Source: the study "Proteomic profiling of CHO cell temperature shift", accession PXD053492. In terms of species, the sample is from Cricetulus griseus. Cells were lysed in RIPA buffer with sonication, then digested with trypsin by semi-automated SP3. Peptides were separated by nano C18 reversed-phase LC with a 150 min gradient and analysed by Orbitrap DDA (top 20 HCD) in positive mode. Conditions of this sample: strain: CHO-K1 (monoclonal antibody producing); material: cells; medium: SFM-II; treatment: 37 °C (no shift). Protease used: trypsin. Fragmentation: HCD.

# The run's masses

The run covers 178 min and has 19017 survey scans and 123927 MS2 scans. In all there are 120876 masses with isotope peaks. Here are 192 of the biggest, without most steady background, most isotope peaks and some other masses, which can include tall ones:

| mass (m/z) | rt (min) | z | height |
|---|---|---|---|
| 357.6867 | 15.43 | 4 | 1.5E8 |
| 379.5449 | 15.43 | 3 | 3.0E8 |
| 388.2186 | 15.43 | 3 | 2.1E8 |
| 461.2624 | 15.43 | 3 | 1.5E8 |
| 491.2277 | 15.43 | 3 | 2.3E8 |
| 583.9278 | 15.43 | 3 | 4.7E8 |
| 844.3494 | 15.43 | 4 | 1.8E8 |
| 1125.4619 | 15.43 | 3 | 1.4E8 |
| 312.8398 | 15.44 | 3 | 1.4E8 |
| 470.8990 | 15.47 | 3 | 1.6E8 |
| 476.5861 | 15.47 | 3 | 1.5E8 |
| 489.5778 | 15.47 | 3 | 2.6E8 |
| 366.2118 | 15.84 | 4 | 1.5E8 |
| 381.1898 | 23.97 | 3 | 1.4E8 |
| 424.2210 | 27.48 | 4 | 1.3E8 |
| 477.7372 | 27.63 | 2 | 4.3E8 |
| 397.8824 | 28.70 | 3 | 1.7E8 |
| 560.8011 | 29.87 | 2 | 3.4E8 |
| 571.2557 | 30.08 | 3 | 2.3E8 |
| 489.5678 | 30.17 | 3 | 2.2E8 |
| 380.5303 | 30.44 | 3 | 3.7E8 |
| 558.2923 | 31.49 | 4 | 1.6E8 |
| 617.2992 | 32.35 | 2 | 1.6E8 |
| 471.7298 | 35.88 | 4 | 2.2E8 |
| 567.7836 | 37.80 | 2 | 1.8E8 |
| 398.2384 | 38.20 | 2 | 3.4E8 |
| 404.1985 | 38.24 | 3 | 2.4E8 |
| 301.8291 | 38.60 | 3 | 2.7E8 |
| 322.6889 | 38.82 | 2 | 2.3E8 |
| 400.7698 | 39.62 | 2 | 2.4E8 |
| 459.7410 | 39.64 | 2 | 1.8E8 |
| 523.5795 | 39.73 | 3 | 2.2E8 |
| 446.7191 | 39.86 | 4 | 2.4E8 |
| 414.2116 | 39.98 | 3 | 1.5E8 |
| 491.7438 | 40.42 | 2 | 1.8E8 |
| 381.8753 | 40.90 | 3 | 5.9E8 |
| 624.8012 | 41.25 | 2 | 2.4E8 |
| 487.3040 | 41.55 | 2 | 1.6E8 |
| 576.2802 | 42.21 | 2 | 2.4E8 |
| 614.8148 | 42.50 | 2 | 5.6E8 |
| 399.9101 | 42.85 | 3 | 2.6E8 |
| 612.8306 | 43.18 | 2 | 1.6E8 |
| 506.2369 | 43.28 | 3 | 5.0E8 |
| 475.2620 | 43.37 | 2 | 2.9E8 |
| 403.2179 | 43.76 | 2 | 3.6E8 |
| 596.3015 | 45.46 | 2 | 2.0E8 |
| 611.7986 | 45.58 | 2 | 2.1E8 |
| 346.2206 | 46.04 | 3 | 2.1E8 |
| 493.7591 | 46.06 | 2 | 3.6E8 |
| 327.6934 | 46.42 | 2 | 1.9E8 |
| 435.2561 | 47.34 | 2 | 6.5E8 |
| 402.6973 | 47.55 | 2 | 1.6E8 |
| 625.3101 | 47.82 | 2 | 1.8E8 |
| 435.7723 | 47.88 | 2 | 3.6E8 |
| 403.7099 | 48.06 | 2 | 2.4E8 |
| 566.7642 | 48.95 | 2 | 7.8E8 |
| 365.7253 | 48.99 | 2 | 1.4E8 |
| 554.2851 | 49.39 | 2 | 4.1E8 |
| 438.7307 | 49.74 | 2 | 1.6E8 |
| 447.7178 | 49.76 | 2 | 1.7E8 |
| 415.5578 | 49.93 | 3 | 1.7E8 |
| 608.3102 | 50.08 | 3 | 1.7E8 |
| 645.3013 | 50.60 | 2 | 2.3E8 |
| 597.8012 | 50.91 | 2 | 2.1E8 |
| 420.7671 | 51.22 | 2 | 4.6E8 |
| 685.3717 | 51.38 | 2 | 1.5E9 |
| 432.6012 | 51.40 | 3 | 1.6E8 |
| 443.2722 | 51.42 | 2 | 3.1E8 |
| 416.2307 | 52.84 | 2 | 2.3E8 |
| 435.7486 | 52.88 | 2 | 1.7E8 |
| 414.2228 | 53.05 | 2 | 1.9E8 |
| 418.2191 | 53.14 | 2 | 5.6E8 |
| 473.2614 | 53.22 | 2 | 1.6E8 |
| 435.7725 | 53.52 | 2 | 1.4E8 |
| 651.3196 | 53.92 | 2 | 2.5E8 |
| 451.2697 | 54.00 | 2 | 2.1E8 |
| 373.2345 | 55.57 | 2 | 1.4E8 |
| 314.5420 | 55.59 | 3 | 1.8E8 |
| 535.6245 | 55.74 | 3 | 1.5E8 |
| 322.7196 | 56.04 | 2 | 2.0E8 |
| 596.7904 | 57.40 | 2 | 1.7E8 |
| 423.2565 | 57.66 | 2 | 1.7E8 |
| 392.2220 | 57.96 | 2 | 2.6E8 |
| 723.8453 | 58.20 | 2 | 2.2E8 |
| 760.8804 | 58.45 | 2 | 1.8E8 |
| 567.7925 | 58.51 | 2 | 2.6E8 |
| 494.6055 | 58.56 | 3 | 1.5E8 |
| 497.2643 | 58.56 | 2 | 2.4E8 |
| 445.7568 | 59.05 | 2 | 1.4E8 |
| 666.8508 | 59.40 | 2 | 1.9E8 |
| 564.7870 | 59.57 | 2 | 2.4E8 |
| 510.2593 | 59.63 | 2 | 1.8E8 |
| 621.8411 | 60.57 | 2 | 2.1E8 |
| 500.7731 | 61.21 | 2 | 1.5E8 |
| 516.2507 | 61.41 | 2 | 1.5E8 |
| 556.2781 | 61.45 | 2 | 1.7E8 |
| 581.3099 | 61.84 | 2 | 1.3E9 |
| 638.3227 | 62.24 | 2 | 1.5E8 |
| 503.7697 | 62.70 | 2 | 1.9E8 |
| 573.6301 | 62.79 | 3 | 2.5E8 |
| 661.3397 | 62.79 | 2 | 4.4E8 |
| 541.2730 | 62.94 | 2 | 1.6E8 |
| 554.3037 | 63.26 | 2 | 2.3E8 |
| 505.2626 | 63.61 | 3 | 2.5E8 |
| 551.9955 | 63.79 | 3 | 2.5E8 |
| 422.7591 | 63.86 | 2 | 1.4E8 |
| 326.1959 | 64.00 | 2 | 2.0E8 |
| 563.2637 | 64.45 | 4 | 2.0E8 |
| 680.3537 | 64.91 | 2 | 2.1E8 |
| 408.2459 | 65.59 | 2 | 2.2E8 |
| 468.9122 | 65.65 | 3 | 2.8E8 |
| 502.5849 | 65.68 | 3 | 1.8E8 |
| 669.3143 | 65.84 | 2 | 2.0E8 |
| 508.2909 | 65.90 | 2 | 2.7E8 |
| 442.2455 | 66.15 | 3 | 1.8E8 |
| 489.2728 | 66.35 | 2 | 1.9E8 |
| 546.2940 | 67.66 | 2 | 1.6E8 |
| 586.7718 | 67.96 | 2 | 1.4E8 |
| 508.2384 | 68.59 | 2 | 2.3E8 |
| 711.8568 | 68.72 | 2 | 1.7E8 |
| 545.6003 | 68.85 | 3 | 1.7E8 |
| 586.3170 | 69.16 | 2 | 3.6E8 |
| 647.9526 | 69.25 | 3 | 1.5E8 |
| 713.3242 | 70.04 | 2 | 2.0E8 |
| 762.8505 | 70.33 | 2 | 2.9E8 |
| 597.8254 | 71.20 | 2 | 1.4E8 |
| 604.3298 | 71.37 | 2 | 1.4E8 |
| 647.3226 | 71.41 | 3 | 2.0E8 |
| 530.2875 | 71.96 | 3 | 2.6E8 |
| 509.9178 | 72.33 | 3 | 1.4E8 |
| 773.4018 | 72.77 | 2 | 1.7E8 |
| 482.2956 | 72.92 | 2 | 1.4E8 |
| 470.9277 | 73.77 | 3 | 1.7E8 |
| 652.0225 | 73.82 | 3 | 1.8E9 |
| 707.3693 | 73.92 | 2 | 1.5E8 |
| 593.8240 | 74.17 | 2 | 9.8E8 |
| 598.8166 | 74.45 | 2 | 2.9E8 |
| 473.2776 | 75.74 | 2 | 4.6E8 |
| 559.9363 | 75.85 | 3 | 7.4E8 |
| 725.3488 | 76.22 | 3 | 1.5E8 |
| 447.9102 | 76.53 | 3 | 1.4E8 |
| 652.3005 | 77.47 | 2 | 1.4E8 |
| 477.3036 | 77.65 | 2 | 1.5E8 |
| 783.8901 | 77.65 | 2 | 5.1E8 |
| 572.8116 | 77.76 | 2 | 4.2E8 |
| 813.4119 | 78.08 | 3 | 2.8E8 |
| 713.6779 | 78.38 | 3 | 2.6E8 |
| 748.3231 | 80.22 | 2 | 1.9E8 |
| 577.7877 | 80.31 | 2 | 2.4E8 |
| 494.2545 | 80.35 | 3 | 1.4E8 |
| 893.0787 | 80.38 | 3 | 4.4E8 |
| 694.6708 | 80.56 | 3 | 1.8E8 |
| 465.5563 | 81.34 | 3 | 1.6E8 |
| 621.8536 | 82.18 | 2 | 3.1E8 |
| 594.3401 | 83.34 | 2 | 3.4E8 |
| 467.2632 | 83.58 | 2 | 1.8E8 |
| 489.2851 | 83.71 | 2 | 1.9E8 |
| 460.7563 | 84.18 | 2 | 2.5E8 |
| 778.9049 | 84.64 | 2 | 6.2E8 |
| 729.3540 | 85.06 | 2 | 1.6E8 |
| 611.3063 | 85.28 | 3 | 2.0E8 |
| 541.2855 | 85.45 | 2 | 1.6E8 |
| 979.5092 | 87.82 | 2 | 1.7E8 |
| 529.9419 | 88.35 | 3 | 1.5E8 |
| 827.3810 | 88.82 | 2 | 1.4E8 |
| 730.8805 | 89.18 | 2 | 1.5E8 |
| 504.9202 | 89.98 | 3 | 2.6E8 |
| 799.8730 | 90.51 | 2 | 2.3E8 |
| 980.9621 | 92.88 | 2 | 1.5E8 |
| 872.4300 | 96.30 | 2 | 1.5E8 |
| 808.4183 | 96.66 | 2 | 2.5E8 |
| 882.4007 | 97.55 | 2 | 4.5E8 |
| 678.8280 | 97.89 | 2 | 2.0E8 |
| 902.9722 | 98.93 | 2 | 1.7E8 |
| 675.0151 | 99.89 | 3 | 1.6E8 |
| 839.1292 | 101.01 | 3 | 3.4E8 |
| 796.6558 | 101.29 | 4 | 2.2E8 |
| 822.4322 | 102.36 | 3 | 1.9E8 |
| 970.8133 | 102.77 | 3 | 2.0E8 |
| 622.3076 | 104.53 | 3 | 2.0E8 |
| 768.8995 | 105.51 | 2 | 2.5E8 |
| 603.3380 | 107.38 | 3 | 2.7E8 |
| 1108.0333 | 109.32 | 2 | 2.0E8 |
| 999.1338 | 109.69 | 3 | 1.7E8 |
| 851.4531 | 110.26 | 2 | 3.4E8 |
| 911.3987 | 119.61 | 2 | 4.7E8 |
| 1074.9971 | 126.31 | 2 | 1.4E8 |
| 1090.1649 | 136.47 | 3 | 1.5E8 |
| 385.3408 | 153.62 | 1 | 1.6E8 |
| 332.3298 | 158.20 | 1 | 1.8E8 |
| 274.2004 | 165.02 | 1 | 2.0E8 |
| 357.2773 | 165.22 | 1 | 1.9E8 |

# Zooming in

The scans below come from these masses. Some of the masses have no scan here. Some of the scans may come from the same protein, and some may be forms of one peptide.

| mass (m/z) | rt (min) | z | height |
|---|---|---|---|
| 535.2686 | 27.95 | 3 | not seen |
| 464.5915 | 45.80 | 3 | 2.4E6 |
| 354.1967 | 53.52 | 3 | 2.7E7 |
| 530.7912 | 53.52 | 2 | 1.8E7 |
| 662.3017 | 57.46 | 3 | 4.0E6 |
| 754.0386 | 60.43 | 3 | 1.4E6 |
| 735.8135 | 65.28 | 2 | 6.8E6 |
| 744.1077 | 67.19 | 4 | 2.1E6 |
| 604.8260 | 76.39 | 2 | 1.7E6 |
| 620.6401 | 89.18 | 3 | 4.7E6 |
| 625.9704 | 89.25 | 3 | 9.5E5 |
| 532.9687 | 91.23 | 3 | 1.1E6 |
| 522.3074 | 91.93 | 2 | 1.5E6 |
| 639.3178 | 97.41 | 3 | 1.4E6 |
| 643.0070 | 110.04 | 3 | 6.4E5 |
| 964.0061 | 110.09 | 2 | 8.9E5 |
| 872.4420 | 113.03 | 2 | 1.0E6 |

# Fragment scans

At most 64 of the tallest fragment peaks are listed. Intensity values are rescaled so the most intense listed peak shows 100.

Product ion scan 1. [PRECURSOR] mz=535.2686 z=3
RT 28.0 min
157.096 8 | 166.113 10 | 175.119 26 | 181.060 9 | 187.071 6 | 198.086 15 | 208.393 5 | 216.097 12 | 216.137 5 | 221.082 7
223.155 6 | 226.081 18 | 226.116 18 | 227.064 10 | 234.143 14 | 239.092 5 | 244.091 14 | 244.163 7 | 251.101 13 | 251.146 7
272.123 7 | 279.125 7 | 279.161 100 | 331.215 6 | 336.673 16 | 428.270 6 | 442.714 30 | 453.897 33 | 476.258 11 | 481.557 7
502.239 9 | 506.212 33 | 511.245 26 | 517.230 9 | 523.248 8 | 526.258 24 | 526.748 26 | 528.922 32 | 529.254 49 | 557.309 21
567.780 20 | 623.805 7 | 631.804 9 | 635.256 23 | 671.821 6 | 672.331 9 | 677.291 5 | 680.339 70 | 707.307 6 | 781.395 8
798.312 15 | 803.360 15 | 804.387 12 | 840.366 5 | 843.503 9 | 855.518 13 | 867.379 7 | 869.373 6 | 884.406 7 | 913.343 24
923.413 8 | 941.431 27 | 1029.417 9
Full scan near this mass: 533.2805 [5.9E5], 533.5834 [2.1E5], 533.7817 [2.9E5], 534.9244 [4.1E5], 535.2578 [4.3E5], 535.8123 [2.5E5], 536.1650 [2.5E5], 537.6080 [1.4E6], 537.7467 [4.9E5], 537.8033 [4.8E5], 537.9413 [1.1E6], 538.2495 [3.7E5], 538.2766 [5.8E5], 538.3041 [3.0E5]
Ranked matches: no reliable match

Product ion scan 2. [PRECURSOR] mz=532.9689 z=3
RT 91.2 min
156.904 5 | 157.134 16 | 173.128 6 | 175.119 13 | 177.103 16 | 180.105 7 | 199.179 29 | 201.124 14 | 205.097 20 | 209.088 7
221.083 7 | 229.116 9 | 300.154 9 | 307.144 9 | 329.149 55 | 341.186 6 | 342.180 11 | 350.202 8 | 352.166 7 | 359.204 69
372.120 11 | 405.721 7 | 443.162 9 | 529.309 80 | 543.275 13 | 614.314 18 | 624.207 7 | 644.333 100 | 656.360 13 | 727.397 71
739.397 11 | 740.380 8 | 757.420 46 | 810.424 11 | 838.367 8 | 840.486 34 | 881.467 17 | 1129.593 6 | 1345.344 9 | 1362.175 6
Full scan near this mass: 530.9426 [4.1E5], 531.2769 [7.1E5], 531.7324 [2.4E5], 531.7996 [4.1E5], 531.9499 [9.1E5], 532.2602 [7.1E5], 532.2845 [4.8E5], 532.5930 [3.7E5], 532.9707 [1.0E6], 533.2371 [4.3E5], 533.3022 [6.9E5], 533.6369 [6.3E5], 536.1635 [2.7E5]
Ranked matches:
* LDKDAIAILDGIPSR: 0.99
From: Anaphase-promoting complex subunit 7 (Anapc7, G3H237)
Peak identities: 175.119 (y1) | 180.105 (y3(2+)) | 201.124 (a2) | 229.116 (b2) | 300.154 (int. DAI) | 342.180 (y3-NH3) | 359.204 (y3) | 529.309 (y5) | 543.275 (b5) | 644.333 (y6) | 656.360 (b6) | 727.397 (b7) | 757.420 (y7) | 840.486 (b8)

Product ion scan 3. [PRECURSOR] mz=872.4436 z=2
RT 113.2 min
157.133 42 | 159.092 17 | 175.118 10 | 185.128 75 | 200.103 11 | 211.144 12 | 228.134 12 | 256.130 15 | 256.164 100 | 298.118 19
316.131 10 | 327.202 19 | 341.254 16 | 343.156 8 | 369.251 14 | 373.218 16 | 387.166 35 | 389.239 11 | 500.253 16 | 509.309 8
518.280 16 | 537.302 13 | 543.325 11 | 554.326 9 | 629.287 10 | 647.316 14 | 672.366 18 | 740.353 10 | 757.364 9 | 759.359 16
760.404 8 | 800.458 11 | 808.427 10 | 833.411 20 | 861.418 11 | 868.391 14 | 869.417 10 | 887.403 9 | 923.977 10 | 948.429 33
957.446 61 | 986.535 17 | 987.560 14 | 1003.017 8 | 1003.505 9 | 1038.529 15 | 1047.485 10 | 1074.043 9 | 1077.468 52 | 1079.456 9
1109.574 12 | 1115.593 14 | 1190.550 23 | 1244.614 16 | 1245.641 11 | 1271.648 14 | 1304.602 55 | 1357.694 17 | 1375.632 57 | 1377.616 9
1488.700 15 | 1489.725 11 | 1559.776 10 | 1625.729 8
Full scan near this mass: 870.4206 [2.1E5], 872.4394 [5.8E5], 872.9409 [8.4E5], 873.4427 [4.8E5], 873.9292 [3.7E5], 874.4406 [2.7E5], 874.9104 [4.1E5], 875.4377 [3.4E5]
Ranked matches:
* LAALANLEDWEELEK: 0.99
From: Vacuolar protein sorting-associated protein 16 homolog (Vps16, G3H445)
Peak identities: 157.133 (a2) | 159.092 (imm. W) | 185.128 (b2) | 228.134 (int. NL) | 256.164 (b3) | 298.118 (int. WE-H2O) | 316.131 (int. WE) | 327.202 (int. AALA) | 341.254 (a4) | 369.251 (b4) | 389.239 (y3) | 518.280 (y4) | 537.302 (b6-NH3) | 554.326 (b6) | 647.316 (y5) | 833.411 (y6) | 948.429 (y7) | 1077.468 (y8) | 1190.550 (y9) | 1304.602 (y10) | 1375.632 (y11) | 1488.700 (y12) | 1559.776 (y13)

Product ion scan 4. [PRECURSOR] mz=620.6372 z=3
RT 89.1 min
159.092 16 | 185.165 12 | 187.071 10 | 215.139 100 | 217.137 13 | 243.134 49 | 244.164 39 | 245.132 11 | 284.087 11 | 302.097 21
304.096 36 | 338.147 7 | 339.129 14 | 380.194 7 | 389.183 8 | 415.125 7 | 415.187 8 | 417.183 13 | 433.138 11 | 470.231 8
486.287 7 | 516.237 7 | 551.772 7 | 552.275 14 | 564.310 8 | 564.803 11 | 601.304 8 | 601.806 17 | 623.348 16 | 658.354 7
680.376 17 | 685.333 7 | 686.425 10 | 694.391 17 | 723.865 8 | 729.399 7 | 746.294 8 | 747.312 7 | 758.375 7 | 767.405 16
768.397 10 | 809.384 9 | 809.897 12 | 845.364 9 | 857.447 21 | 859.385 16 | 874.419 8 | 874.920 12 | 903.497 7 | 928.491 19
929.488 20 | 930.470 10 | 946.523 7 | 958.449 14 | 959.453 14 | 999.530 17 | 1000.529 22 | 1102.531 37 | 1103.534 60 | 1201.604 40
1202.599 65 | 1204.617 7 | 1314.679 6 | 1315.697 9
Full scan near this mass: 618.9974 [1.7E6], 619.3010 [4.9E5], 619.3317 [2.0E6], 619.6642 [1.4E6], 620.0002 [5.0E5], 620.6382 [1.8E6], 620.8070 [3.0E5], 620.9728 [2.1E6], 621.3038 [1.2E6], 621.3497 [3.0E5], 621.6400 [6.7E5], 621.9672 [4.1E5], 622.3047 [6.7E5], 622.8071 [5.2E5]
Ranked matches:
* IEGDMIVCAAYAHELPK: 0.99
From: Large ribosomal subunit protein uL18 (Rpl5, A0A3L7HAC5)
Peak identities: 215.139 (a2) | 243.134 (b2) | 244.164 (y2) | 284.087 (int. EGD-H2O) | 302.097 (int. EGD) | 304.096 (int. GDM) | 338.147 (int. AHE) | 380.194 (int. HEL) | 415.187 (b4) | 417.183 (int. GDMI) | 433.138 (int. EGDM) | 486.287 (y4) | 551.772 (y10(2+)) | 601.304 (y11(2+)) | 623.348 (y5) | 694.391 (y6) | 758.375 (b7) | 809.384 (y15(2+)) | 857.447 (y7) | 928.491 (y8) | 929.488 (y8 iso1) | 999.530 (y9) | 1102.531 (y10) | 1201.604 (y11) | 1314.679 (y12)

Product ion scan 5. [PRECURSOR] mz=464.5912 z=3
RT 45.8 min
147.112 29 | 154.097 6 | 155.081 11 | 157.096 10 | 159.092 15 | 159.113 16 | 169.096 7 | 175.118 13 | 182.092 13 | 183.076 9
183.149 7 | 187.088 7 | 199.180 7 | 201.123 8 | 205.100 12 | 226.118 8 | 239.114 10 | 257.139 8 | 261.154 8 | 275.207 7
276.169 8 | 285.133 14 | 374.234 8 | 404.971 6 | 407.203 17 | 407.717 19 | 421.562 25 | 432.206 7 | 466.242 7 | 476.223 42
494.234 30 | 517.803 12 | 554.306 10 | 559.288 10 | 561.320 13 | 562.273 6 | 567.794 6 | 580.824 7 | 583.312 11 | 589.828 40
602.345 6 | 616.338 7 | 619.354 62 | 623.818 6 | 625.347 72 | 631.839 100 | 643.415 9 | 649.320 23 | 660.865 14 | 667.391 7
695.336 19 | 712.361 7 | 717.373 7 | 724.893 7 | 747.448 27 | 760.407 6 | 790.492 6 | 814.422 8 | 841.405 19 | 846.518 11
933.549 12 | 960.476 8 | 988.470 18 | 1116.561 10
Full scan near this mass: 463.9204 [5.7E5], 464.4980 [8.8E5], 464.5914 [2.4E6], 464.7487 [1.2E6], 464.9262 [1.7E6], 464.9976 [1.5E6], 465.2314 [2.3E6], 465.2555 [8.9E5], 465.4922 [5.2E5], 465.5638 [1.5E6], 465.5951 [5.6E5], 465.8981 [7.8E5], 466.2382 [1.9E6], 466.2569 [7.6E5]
Ranked matches:
* AAAGSTSVKPIFSR: 0.99
From: NADH dehydrogenase [ubiquinone] 1 alpha subcomplex subunit 6 (Ndufa6, G3I0F4)
Peak identities: 175.118 (y1) | 517.803 (y9(2+)) | 561.320 (y10(2+)) | 580.824 (y11-H2O(2+)) | 589.828 (y11(2+)) | 616.338 (y12-H2O(2+)) | 619.354 (y5) | 625.347 (y12(2+)) | 660.865 (y13(2+)) | 747.448 (y6) | 846.518 (y7) | 933.549 (y8)

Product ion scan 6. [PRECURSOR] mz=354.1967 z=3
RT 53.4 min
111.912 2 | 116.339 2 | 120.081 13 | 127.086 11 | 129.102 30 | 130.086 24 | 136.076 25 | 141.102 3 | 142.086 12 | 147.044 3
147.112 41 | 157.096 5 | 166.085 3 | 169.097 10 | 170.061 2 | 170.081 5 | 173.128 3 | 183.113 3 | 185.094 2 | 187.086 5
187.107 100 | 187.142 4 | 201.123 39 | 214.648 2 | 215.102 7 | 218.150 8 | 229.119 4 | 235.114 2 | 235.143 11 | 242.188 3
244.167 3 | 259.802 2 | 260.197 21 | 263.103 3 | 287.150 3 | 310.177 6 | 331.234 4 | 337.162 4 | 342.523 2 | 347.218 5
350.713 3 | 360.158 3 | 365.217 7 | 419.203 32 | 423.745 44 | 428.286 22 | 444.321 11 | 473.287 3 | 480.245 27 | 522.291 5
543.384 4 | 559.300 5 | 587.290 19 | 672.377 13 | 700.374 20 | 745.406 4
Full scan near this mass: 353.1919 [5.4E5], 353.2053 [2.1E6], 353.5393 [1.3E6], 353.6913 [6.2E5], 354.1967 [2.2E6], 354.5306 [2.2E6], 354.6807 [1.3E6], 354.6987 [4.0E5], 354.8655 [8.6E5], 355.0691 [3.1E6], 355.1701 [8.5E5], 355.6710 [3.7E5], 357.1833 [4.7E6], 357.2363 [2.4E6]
Ranked matches:
* DVFRDPALK: 0.99
From: 60S ribosomal protein L27 (Rpl27, A0A3L7H935)
Peak identities: 120.081 (imm. F) | 129.102 (y1-H2O) | 130.086 (y1-NH3) | 141.102 (int. PA-CO) | 147.112 (y1) | 169.097 (int. PA) | 187.107 (a2) | 214.648 (y4(2+)) | 215.102 (b2) | 242.188 (y2-H2O) | 260.197 (y2) | 331.234 (y3) | 419.203 (int. FRD) | 423.745 (y7(2+)) | 428.286 (y4)

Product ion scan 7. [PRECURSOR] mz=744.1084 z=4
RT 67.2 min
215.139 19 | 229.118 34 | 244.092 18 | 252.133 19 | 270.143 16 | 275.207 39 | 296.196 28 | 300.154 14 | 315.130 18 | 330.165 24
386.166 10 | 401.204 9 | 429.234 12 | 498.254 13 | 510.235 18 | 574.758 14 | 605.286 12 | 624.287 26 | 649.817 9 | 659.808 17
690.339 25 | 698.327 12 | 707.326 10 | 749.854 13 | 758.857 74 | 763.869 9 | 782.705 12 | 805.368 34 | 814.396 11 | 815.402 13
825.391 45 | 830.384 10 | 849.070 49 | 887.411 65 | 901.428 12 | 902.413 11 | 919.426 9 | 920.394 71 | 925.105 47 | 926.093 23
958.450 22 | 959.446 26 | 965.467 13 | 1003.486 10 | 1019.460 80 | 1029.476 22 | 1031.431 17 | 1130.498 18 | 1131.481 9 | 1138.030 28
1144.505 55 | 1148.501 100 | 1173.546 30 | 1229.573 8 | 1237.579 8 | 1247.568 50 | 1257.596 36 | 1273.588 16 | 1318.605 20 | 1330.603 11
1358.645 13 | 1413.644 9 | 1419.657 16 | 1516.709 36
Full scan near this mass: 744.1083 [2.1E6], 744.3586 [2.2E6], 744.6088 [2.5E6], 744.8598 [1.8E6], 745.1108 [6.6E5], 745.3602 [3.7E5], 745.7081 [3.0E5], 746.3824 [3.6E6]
Ranked matches:
* VTLDAGAASEEKGDIPTAVEVDDNEGDKK: 0.99
From: Eukaryotic translation initiation factor 5B (Eif5b, A0A8C2LV21)
Peak identities: 215.139 (int. TL) | 229.118 (int. LD) | 244.092 (int. NE) | 252.133 (int. PTA-H2O) | 270.143 (int. PTA) | 275.207 (y2) | 296.196 (b3-H2O) | 300.154 (int. LDA) | 315.130 (int. DAGA) | 330.165 (int. TLD) | 401.204 (int. TLDA) | 429.234 (b4) | 498.254 (int. PTAVE) | 510.235 (y9(2+)) | 574.758 (y10(2+)) | 624.287 (y11(2+)) | 659.808 (y12(2+)) | 690.339 (y6) | 749.854 (y14-H2O(2+)) | 758.857 (y14(2+)) | 782.705 (y22(3+)) | 805.368 (y7) | 815.402 (y15(2+)) | 825.391 (y24(3+)) | 849.070 (y25(3+)) | 887.411 (y26(3+)) | 901.428 (y17(2+)) | 920.394 (y8) | 925.105 (y27(3+)) | 965.467 (y18(2+)) | 1019.460 (y9) | 1130.498 (y10-H2O) | 1131.481 (y10-NH3) | 1138.030 (y21(2+)) | 1148.501 (y10) | 1173.546 (y22(2+)) | 1229.573 (y11-H2O) | 1237.579 (y24(2+)) | 1247.568 (y11) | 1318.605 (y12) | 1330.603 (y26(2+)) | 1419.657 (y13) | 1516.709 (y14)

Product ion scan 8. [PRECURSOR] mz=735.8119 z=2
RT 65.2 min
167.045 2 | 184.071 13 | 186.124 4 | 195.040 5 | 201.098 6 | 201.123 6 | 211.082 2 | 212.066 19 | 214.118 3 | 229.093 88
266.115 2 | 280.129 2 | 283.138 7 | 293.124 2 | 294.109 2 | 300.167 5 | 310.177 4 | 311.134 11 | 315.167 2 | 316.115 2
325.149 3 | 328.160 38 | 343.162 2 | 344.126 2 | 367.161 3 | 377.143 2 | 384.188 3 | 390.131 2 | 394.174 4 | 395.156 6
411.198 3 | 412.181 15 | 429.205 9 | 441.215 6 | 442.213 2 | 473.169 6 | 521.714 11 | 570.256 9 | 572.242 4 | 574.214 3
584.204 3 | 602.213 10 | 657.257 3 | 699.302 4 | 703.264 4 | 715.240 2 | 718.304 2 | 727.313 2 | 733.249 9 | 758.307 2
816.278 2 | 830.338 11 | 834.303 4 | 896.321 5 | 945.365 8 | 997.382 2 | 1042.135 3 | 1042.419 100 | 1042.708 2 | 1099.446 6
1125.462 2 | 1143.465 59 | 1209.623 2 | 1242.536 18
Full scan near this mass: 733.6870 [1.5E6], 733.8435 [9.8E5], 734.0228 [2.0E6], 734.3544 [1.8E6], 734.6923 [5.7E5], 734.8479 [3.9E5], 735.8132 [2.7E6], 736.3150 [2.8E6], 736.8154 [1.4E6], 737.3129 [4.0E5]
Ranked matches:
* NNVTPDMEEMYK: 0.99
From: a variant or close relative of Large ribosomal subunit protein uL18 (Rpl5, A0A3L7HAC5)
Peak identities: 186.124 (int. NV-CO) | 201.098 (a2) | 201.123 (int. VT) | 211.082 (b2-H2O) | 212.066 (b2-NH3) | 214.118 (int. NV) | 229.093 (b2) | 300.167 (a3) | 310.177 (y2) | 311.134 (b3-NH3) | 315.167 (int. NVT) | 328.160 (b3) | 344.126 (int. PDM) | 390.131 (int. MEE) | 411.198 (b4-H2O) | 412.181 (b4-NH3) | 429.205 (b4) | 441.215 (y3) | 473.169 (int. PDME) | 521.714 (y8(2+)) | 570.256 (y4) | 572.242 (y9(2+)) | 602.213 (int. PDMEE) | 699.302 (y5) | 733.249 (int. PDMEEM) | 830.338 (y6) | 945.365 (y7) | 1042.419 (y8) | 1125.462 (y9-H2O) | 1143.465 (y9) | 1242.536 (y10)

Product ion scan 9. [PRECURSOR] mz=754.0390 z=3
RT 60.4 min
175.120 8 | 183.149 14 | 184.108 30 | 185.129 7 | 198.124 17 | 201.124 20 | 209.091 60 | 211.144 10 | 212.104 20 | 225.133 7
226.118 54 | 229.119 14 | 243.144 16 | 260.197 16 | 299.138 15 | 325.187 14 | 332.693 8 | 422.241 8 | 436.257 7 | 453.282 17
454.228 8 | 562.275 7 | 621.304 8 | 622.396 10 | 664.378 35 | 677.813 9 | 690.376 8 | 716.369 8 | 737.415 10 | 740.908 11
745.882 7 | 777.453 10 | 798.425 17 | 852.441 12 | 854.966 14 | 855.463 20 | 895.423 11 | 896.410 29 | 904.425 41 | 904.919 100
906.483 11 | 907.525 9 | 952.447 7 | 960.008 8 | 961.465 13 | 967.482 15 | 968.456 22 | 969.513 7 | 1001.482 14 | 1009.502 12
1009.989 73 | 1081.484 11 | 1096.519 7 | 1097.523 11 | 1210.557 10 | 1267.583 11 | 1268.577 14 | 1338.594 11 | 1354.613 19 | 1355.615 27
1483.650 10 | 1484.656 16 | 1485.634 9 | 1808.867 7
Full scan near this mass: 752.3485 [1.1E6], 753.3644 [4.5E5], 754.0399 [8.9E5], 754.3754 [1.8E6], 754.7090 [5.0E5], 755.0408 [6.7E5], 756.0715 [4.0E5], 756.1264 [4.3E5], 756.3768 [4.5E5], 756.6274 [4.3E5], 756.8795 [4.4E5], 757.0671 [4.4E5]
Ranked matches:
* NKPLPNIESGNEDDDSFKIK: 0.99
From: Eukaryotic translation initiation factor 5B (Eif5b, A0A8C2LV21)
Peak identities: 225.133 (b2-H2O) | 226.118 (b2-NH3) | 243.144 (b2) | 260.197 (y2) | 325.187 (int. LPN) | 332.693 (b6(2+)) | 422.241 (int. PLPN) | 436.257 (b4-NH3) | 453.282 (b4) | 454.228 (int. PNIE) | 622.396 (y5) | 664.378 (b6) | 677.813 (y12(2+)) | 737.415 (y6) | 777.453 (b7) | 852.441 (y7) | 895.423 (y16-H2O(2+)) | 904.425 (y16(2+)) | 952.447 (y17-NH3(2+)) | 967.482 (y8) | 1009.502 (y18(2+)) | 1096.519 (y9) | 1210.557 (y10) | 1267.583 (y11) | 1268.577 (y11 iso1) | 1354.613 (y12) | 1355.615 (y12 iso1) | 1483.650 (y13) | 1484.656 (y13 iso1)

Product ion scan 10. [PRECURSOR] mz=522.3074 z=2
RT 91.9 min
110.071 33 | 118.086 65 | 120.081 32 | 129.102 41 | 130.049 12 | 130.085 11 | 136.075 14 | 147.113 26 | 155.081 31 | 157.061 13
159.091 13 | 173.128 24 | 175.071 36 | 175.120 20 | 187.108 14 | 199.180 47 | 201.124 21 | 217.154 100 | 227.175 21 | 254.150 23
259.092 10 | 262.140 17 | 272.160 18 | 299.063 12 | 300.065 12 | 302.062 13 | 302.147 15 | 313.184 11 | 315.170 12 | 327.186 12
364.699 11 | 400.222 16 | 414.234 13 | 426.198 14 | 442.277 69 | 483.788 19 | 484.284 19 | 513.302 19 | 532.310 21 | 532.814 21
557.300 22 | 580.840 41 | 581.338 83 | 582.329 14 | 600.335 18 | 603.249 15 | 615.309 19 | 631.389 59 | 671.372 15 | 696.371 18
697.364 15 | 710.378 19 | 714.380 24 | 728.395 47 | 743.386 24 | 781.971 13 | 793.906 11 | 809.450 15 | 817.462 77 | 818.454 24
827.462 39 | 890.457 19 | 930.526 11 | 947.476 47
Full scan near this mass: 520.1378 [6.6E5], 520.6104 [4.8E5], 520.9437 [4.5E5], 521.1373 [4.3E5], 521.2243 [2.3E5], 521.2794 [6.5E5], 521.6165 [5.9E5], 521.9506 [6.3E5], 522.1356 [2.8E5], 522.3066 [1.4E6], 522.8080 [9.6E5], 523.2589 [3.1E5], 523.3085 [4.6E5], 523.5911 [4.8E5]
Ranked matches:
* ISALQSAGVVV: 0.99
From: Succinate--CoA ligase [ADP/GDP-forming] subunit alpha, mitochondrial (Suclg1, A0A8C2LLF2)
Peak identities: 118.086 (y1) | 173.128 (a2) | 201.124 (b2) | 217.154 (y2) | 254.150 (b3-H2O) | 272.160 (b3) | 313.184 (int. ALQ) | 400.222 (int. SALQ) | 513.302 (b5) | 582.329 (b6-H2O) | 600.335 (b6) | 671.372 (b7) | 710.378 (b8-H2O) | 728.395 (b8) | 809.450 (b9-H2O) | 827.462 (b9) | 930.526 (y10)

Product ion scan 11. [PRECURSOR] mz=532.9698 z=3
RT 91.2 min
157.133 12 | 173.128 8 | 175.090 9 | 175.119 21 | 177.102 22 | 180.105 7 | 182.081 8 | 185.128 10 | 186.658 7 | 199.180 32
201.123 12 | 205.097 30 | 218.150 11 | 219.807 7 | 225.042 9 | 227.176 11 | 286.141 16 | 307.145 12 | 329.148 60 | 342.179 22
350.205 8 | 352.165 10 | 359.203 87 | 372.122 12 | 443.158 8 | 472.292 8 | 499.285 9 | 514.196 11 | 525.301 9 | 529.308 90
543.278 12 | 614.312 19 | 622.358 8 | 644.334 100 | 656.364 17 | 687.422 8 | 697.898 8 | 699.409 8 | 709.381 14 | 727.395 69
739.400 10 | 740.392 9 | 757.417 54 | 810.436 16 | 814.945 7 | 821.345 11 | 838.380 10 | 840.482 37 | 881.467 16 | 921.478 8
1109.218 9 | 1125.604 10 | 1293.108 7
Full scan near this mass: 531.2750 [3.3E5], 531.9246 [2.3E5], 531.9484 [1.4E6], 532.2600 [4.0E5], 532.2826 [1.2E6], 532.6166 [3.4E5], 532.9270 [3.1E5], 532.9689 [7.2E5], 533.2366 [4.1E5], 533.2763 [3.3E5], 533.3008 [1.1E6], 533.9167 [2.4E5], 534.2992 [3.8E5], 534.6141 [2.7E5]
Same precursor as scan 2 and at about the same time. Shared peaks include scan 2's b7, b8, y1, y3, y3(2+), y5, y6 and y7.
Ranked matches:
* LDKDAIAILDGIPSR: 0.99
From: Anaphase-promoting complex subunit 7 (Anapc7, G3H237)
Peak identities: 157.133 (int. AI-CO) | 175.119 (y1) | 180.105 (y3(2+)) | 185.128 (int. AI) | 199.180 (int. IL-CO) | 201.123 (a2) | 227.176 (int. IL) | 286.141 (int. LDG) | 342.179 (y3-NH3) | 359.203 (y3) | 472.292 (y4) | 529.308 (y5) | 543.278 (b5) | 644.334 (y6) | 656.364 (b6) | 709.381 (b7-H2O) | 727.395 (b7) | 739.400 (y7-H2O) | 740.392 (y7-NH3) | 757.417 (y7) | 840.482 (b8) | 1125.604 (b11)

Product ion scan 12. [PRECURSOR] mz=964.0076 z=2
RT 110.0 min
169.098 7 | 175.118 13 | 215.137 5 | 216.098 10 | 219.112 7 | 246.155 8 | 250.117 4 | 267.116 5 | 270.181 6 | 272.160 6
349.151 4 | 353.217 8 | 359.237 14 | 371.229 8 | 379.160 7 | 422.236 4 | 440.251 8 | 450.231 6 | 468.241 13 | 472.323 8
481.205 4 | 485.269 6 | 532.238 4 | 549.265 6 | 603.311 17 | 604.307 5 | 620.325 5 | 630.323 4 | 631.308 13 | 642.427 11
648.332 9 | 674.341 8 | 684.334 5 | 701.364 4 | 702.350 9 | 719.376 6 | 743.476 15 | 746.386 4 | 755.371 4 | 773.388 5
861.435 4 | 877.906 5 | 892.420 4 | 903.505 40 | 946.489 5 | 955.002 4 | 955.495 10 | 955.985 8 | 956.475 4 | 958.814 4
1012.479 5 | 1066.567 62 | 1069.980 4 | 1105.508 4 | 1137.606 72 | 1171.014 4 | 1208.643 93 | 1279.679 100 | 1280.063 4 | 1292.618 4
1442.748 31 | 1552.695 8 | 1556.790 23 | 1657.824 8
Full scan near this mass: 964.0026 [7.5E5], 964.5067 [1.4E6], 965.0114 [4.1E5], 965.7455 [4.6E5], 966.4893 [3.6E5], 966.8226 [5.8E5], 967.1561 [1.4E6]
Ranked matches:
* VGLTNYAAAYC[Carbamidomethyl]TGLLLAR: 0.99
From: Large ribosomal subunit protein uL18 (Rpl5, A0A3L7HAC5)
Peak identities: 175.118 (y1) | 215.137 (int. LT) | 216.098 (int. TN) | 246.155 (y2) | 270.181 (b3) | 272.160 (int. GLT) | 349.151 (int. NYA) | 353.217 (b4-H2O) | 359.237 (y3) | 371.229 (b4) | 379.160 (int. TNY) | 468.241 (b5-NH3) | 472.323 (y4) | 485.269 (b5) | 630.323 (b6-H2O) | 631.308 (b6-NH3) | 642.427 (y6) | 648.332 (b6) | 701.364 (b7-H2O) | 702.350 (b7-NH3) | 719.376 (b7) | 743.476 (y7) | 773.388 (b8-NH3) | 861.435 (b9) | 903.505 (y8) | 955.002 (prec-H2O(2+)) | 955.495 (prec-NH3(2+)) | 1066.567 (y9) | 1137.606 (y10) | 1208.643 (y11) | 1279.679 (y12) | 1442.748 (y13) | 1556.790 (y14) | 1657.824 (y15)

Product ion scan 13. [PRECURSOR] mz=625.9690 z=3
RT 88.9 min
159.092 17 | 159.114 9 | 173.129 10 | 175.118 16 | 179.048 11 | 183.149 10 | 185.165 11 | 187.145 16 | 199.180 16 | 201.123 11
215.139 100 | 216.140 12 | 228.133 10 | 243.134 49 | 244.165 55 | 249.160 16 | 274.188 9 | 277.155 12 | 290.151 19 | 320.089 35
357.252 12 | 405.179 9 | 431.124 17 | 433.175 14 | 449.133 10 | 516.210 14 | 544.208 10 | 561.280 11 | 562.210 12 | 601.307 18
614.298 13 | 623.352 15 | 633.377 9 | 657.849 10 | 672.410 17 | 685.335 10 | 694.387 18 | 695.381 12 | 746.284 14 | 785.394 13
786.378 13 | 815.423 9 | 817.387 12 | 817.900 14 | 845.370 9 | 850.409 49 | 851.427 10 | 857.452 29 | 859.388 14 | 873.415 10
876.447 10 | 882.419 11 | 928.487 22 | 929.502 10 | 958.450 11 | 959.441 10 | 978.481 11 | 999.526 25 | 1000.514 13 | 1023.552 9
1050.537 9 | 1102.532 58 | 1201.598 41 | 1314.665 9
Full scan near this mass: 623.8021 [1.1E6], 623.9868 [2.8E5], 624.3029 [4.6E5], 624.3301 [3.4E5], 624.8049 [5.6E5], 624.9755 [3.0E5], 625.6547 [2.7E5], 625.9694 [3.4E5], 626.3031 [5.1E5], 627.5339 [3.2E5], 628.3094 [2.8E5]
Compared with scan 4, this peptide measures about 16.00 Da heavier. The peaks in common include scan 4's y5, y6, y7, y8, y9, y10, y11 and y11(2+). Shifted by that mass, divided by the ion's charge: scan 4's y15(2+) to 817.387.
Ranked matches:
* IEGDM[Oxidation]IVCAAYAHELPK: 0.99
From: Large ribosomal subunit protein uL18 (Rpl5, A0A3L7HAC5)
Peak identities: 215.139 (a2) | 243.134 (b2) | 244.165 (y2) | 320.089 (int. GDM[Oxidation]) | 357.252 (y3) | 433.175 (int. GDM[Oxidation]I) | 449.133 (int. EGDM[Oxidation]) | 544.208 (b5-H2O) | 562.210 (b5) | 601.307 (y11(2+)) | 623.352 (y5) | 657.849 (y12(2+)) | 694.387 (y6) | 785.394 (y15-CH4SO(2+)) | 817.387 (y15(2+)) | 857.452 (y7) | 928.487 (y8) | 999.526 (y9) | 1102.532 (y10) | 1201.598 (y11)

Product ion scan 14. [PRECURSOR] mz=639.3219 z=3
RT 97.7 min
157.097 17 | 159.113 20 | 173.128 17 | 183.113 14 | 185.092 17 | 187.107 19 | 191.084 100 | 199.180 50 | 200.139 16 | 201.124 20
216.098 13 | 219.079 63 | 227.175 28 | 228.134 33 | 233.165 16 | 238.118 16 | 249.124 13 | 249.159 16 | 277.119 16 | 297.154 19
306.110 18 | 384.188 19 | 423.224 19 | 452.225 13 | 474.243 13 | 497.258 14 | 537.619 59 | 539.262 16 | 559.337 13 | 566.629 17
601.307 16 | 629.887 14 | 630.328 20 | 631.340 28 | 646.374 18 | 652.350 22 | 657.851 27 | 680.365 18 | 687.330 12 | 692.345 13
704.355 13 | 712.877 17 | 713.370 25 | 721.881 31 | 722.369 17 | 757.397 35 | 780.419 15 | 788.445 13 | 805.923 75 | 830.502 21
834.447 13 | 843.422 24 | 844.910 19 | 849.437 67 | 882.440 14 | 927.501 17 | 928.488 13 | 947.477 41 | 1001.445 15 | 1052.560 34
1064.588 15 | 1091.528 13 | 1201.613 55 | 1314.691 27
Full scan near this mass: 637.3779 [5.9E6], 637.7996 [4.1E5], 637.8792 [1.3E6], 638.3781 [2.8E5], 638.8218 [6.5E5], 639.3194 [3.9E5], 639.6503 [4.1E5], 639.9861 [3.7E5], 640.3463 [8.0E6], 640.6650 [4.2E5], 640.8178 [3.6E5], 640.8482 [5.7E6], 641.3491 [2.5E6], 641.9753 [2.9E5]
Ranked matches:
* SMSPAQLGSTIYKEFEK: 0.99
From: Succinate--CoA ligase [ADP/GDP-forming] subunit alpha, mitochondrial (Suclg1, A0A8C2LLF2)
Peak identities: 157.097 (int. SP-CO) | 185.092 (int. SP) | 191.084 (a2) | 219.079 (b2) | 249.124 (int. EF-CO) | 277.119 (int. EF) | 297.154 (int. PAQ) | 306.110 (b3) | 384.188 (int. SPAQ) | 423.224 (y3) | 537.619 (y14(3+)) | 566.629 (y15(3+)) | 601.307 (y10(2+)) | 657.851 (y11(2+)) | 680.365 (y5) | 712.877 (y12-H2O(2+)) | 713.370 (y12-NH3(2+)) | 721.881 (y12(2+)) | 757.397 (y13(2+)) | 805.923 (y14(2+)) | 843.422 (y6) | 849.437 (y15(2+)) | 1201.613 (y10) | 1314.691 (y11)

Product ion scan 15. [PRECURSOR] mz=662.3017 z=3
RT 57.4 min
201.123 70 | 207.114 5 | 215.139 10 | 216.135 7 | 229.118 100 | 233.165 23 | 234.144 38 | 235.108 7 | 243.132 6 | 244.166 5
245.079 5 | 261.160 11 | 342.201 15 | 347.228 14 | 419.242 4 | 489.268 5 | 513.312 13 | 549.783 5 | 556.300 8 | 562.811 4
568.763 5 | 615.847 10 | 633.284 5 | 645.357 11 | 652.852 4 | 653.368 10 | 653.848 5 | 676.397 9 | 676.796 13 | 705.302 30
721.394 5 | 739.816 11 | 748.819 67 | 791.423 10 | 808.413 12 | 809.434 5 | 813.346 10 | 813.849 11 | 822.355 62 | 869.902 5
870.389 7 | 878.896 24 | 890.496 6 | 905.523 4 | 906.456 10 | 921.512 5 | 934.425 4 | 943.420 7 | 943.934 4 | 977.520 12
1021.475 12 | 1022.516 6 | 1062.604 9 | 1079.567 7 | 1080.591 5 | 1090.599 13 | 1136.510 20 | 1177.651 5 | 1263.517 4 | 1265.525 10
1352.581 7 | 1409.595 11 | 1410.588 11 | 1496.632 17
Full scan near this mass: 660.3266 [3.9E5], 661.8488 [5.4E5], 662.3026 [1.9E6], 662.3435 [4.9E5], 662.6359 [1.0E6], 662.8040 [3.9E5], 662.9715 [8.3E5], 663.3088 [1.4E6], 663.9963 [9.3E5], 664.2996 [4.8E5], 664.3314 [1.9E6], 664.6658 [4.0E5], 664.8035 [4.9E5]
Ranked matches:
* VEIFSGSEDDDDSNKLSK: 0.99
From: Eukaryotic translation initiation factor 5B (Eif5b, A0A8C2LV21)
Peak identities: 201.123 (a2) | 207.114 (int. FS-CO) | 215.139 (int. EI-CO) | 216.135 (y2-H2O) | 229.118 (b2) | 233.165 (int. IF-CO) | 234.144 (y2) | 235.108 (int. FS) | 243.132 (int. EI) | 245.079 (int. ED) | 261.160 (int. IF) | 342.201 (b3) | 347.228 (y3) | 489.268 (b4) | 568.763 (y10(2+)) | 633.284 (y11(2+)) | 676.397 (y6) | 676.796 (y12(2+)) | 705.302 (y13(2+)) | 739.816 (y14-H2O(2+)) | 748.819 (y14(2+)) | 791.423 (y7) | 813.346 (y15-H2O(2+)) | 813.849 (y15-NH3(2+)) | 822.355 (y15(2+)) | 869.902 (y16-H2O(2+)) | 870.389 (y16-NH3(2+)) | 878.896 (y16(2+)) | 906.456 (y8) | 934.425 (y17-H2O(2+)) | 943.420 (y17(2+)) | 1021.475 (y9) | 1136.510 (y10) | 1352.581 (y12) | 1409.595 (y13) | 1410.588 (y13 iso1) | 1496.632 (y14)

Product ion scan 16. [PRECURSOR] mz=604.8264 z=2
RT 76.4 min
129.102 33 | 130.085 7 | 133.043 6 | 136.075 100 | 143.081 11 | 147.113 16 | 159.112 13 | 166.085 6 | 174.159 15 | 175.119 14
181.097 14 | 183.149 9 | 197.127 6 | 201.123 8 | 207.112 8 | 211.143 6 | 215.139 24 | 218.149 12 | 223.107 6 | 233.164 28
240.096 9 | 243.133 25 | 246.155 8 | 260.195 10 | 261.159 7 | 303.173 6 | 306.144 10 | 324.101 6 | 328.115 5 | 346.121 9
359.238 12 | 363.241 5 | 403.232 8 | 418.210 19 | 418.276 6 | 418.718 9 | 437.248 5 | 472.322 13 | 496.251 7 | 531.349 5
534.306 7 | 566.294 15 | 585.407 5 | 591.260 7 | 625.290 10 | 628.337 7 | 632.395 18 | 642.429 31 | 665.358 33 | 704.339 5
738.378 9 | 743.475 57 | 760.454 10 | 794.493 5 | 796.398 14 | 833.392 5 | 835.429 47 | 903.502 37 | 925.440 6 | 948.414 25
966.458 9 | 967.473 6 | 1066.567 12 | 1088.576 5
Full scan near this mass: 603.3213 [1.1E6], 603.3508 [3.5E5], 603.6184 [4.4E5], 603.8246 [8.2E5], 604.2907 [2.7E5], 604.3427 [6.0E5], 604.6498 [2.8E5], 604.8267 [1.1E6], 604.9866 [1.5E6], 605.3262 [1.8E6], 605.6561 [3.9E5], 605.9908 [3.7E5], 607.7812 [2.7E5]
Relative to scan 12, this peptide measures about 718.36 Da lighter. Shared peaks include that scan's y1, y2, y3, y4, y6, y7, y8 and y9.
Ranked matches:
* AAYC[Carbamidomethyl]TGLLLAR: 0.99
From: Large ribosomal subunit protein uL18 (Rpl5, A0A3L7HAC5)
Peak identities: 133.043 (imm. C(cam)) | 136.075 (imm. Y) | 143.081 (b2) | 175.119 (y1) | 246.155 (y2) | 306.144 (b3) | 359.238 (y3) | 363.241 (y7-H2O(2+)) | 472.322 (y4) | 585.407 (y5) | 642.429 (y6) | 743.475 (y7) | 903.502 (y8) | 1066.567 (y9)

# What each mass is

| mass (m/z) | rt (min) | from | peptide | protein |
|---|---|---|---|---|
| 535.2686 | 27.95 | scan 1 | not assigned | - |
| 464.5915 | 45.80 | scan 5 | AAAGSTSVKPIFSR | Ndufa6 |
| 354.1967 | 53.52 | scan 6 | DVFRDPALK | Rpl27 |
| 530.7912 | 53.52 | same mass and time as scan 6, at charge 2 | DVFRDPALK | Rpl27 |
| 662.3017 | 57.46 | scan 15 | VEIFSGSEDDDDSNKLSK | Eif5b |
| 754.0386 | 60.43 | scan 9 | NKPLPNIESGNEDDDSFKIK | Eif5b |
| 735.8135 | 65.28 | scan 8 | NNVTPDMEEMYK | a variant or close relative of Rpl5 |
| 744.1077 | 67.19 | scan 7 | VTLDAGAASEEKGDIPTAVEVDDNEGDKK | Eif5b |
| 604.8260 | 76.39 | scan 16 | AAYC[Carbamidomethyl]TGLLLAR | Rpl5 |
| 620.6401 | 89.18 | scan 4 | IEGDMIVCAAYAHELPK | Rpl5 |
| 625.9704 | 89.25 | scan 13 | IEGDM[Oxidation]IVCAAYAHELPK | Rpl5 |
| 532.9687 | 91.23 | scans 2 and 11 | LDKDAIAILDGIPSR | Anapc7 |
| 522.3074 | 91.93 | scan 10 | ISALQSAGVVV | Suclg1 |
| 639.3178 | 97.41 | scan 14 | SMSPAQLGSTIYKEFEK | Suclg1 |
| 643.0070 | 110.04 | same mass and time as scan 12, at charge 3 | VGLTNYAAAYC[Carbamidomethyl]TGLLLAR | Rpl5 |
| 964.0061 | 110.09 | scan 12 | VGLTNYAAAYC[Carbamidomethyl]TGLLLAR | Rpl5 |
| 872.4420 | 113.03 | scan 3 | LAALANLEDWEELEK | Vps16 |

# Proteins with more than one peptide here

- Scans 4, 8, 12, 13 and 16: 4 peptides of Large ribosomal subunit protein uL18 (Rpl5, A0A3L7HAC5) or of its close relatives.
- Scans 7, 9 and 15: 3 peptides of Eukaryotic translation initiation factor 5B (Eif5b, A0A8C2LV21). These scans cover residues 132-149, 206-225 and 284-312 of its 1217 residues.
- Scans 10 and 14: 2 peptides of Succinate--CoA ligase [ADP/GDP-forming] subunit alpha, mitochondrial (Suclg1, A0A8C2LLF2). These scans cover residues 315-342 of its 346 residues.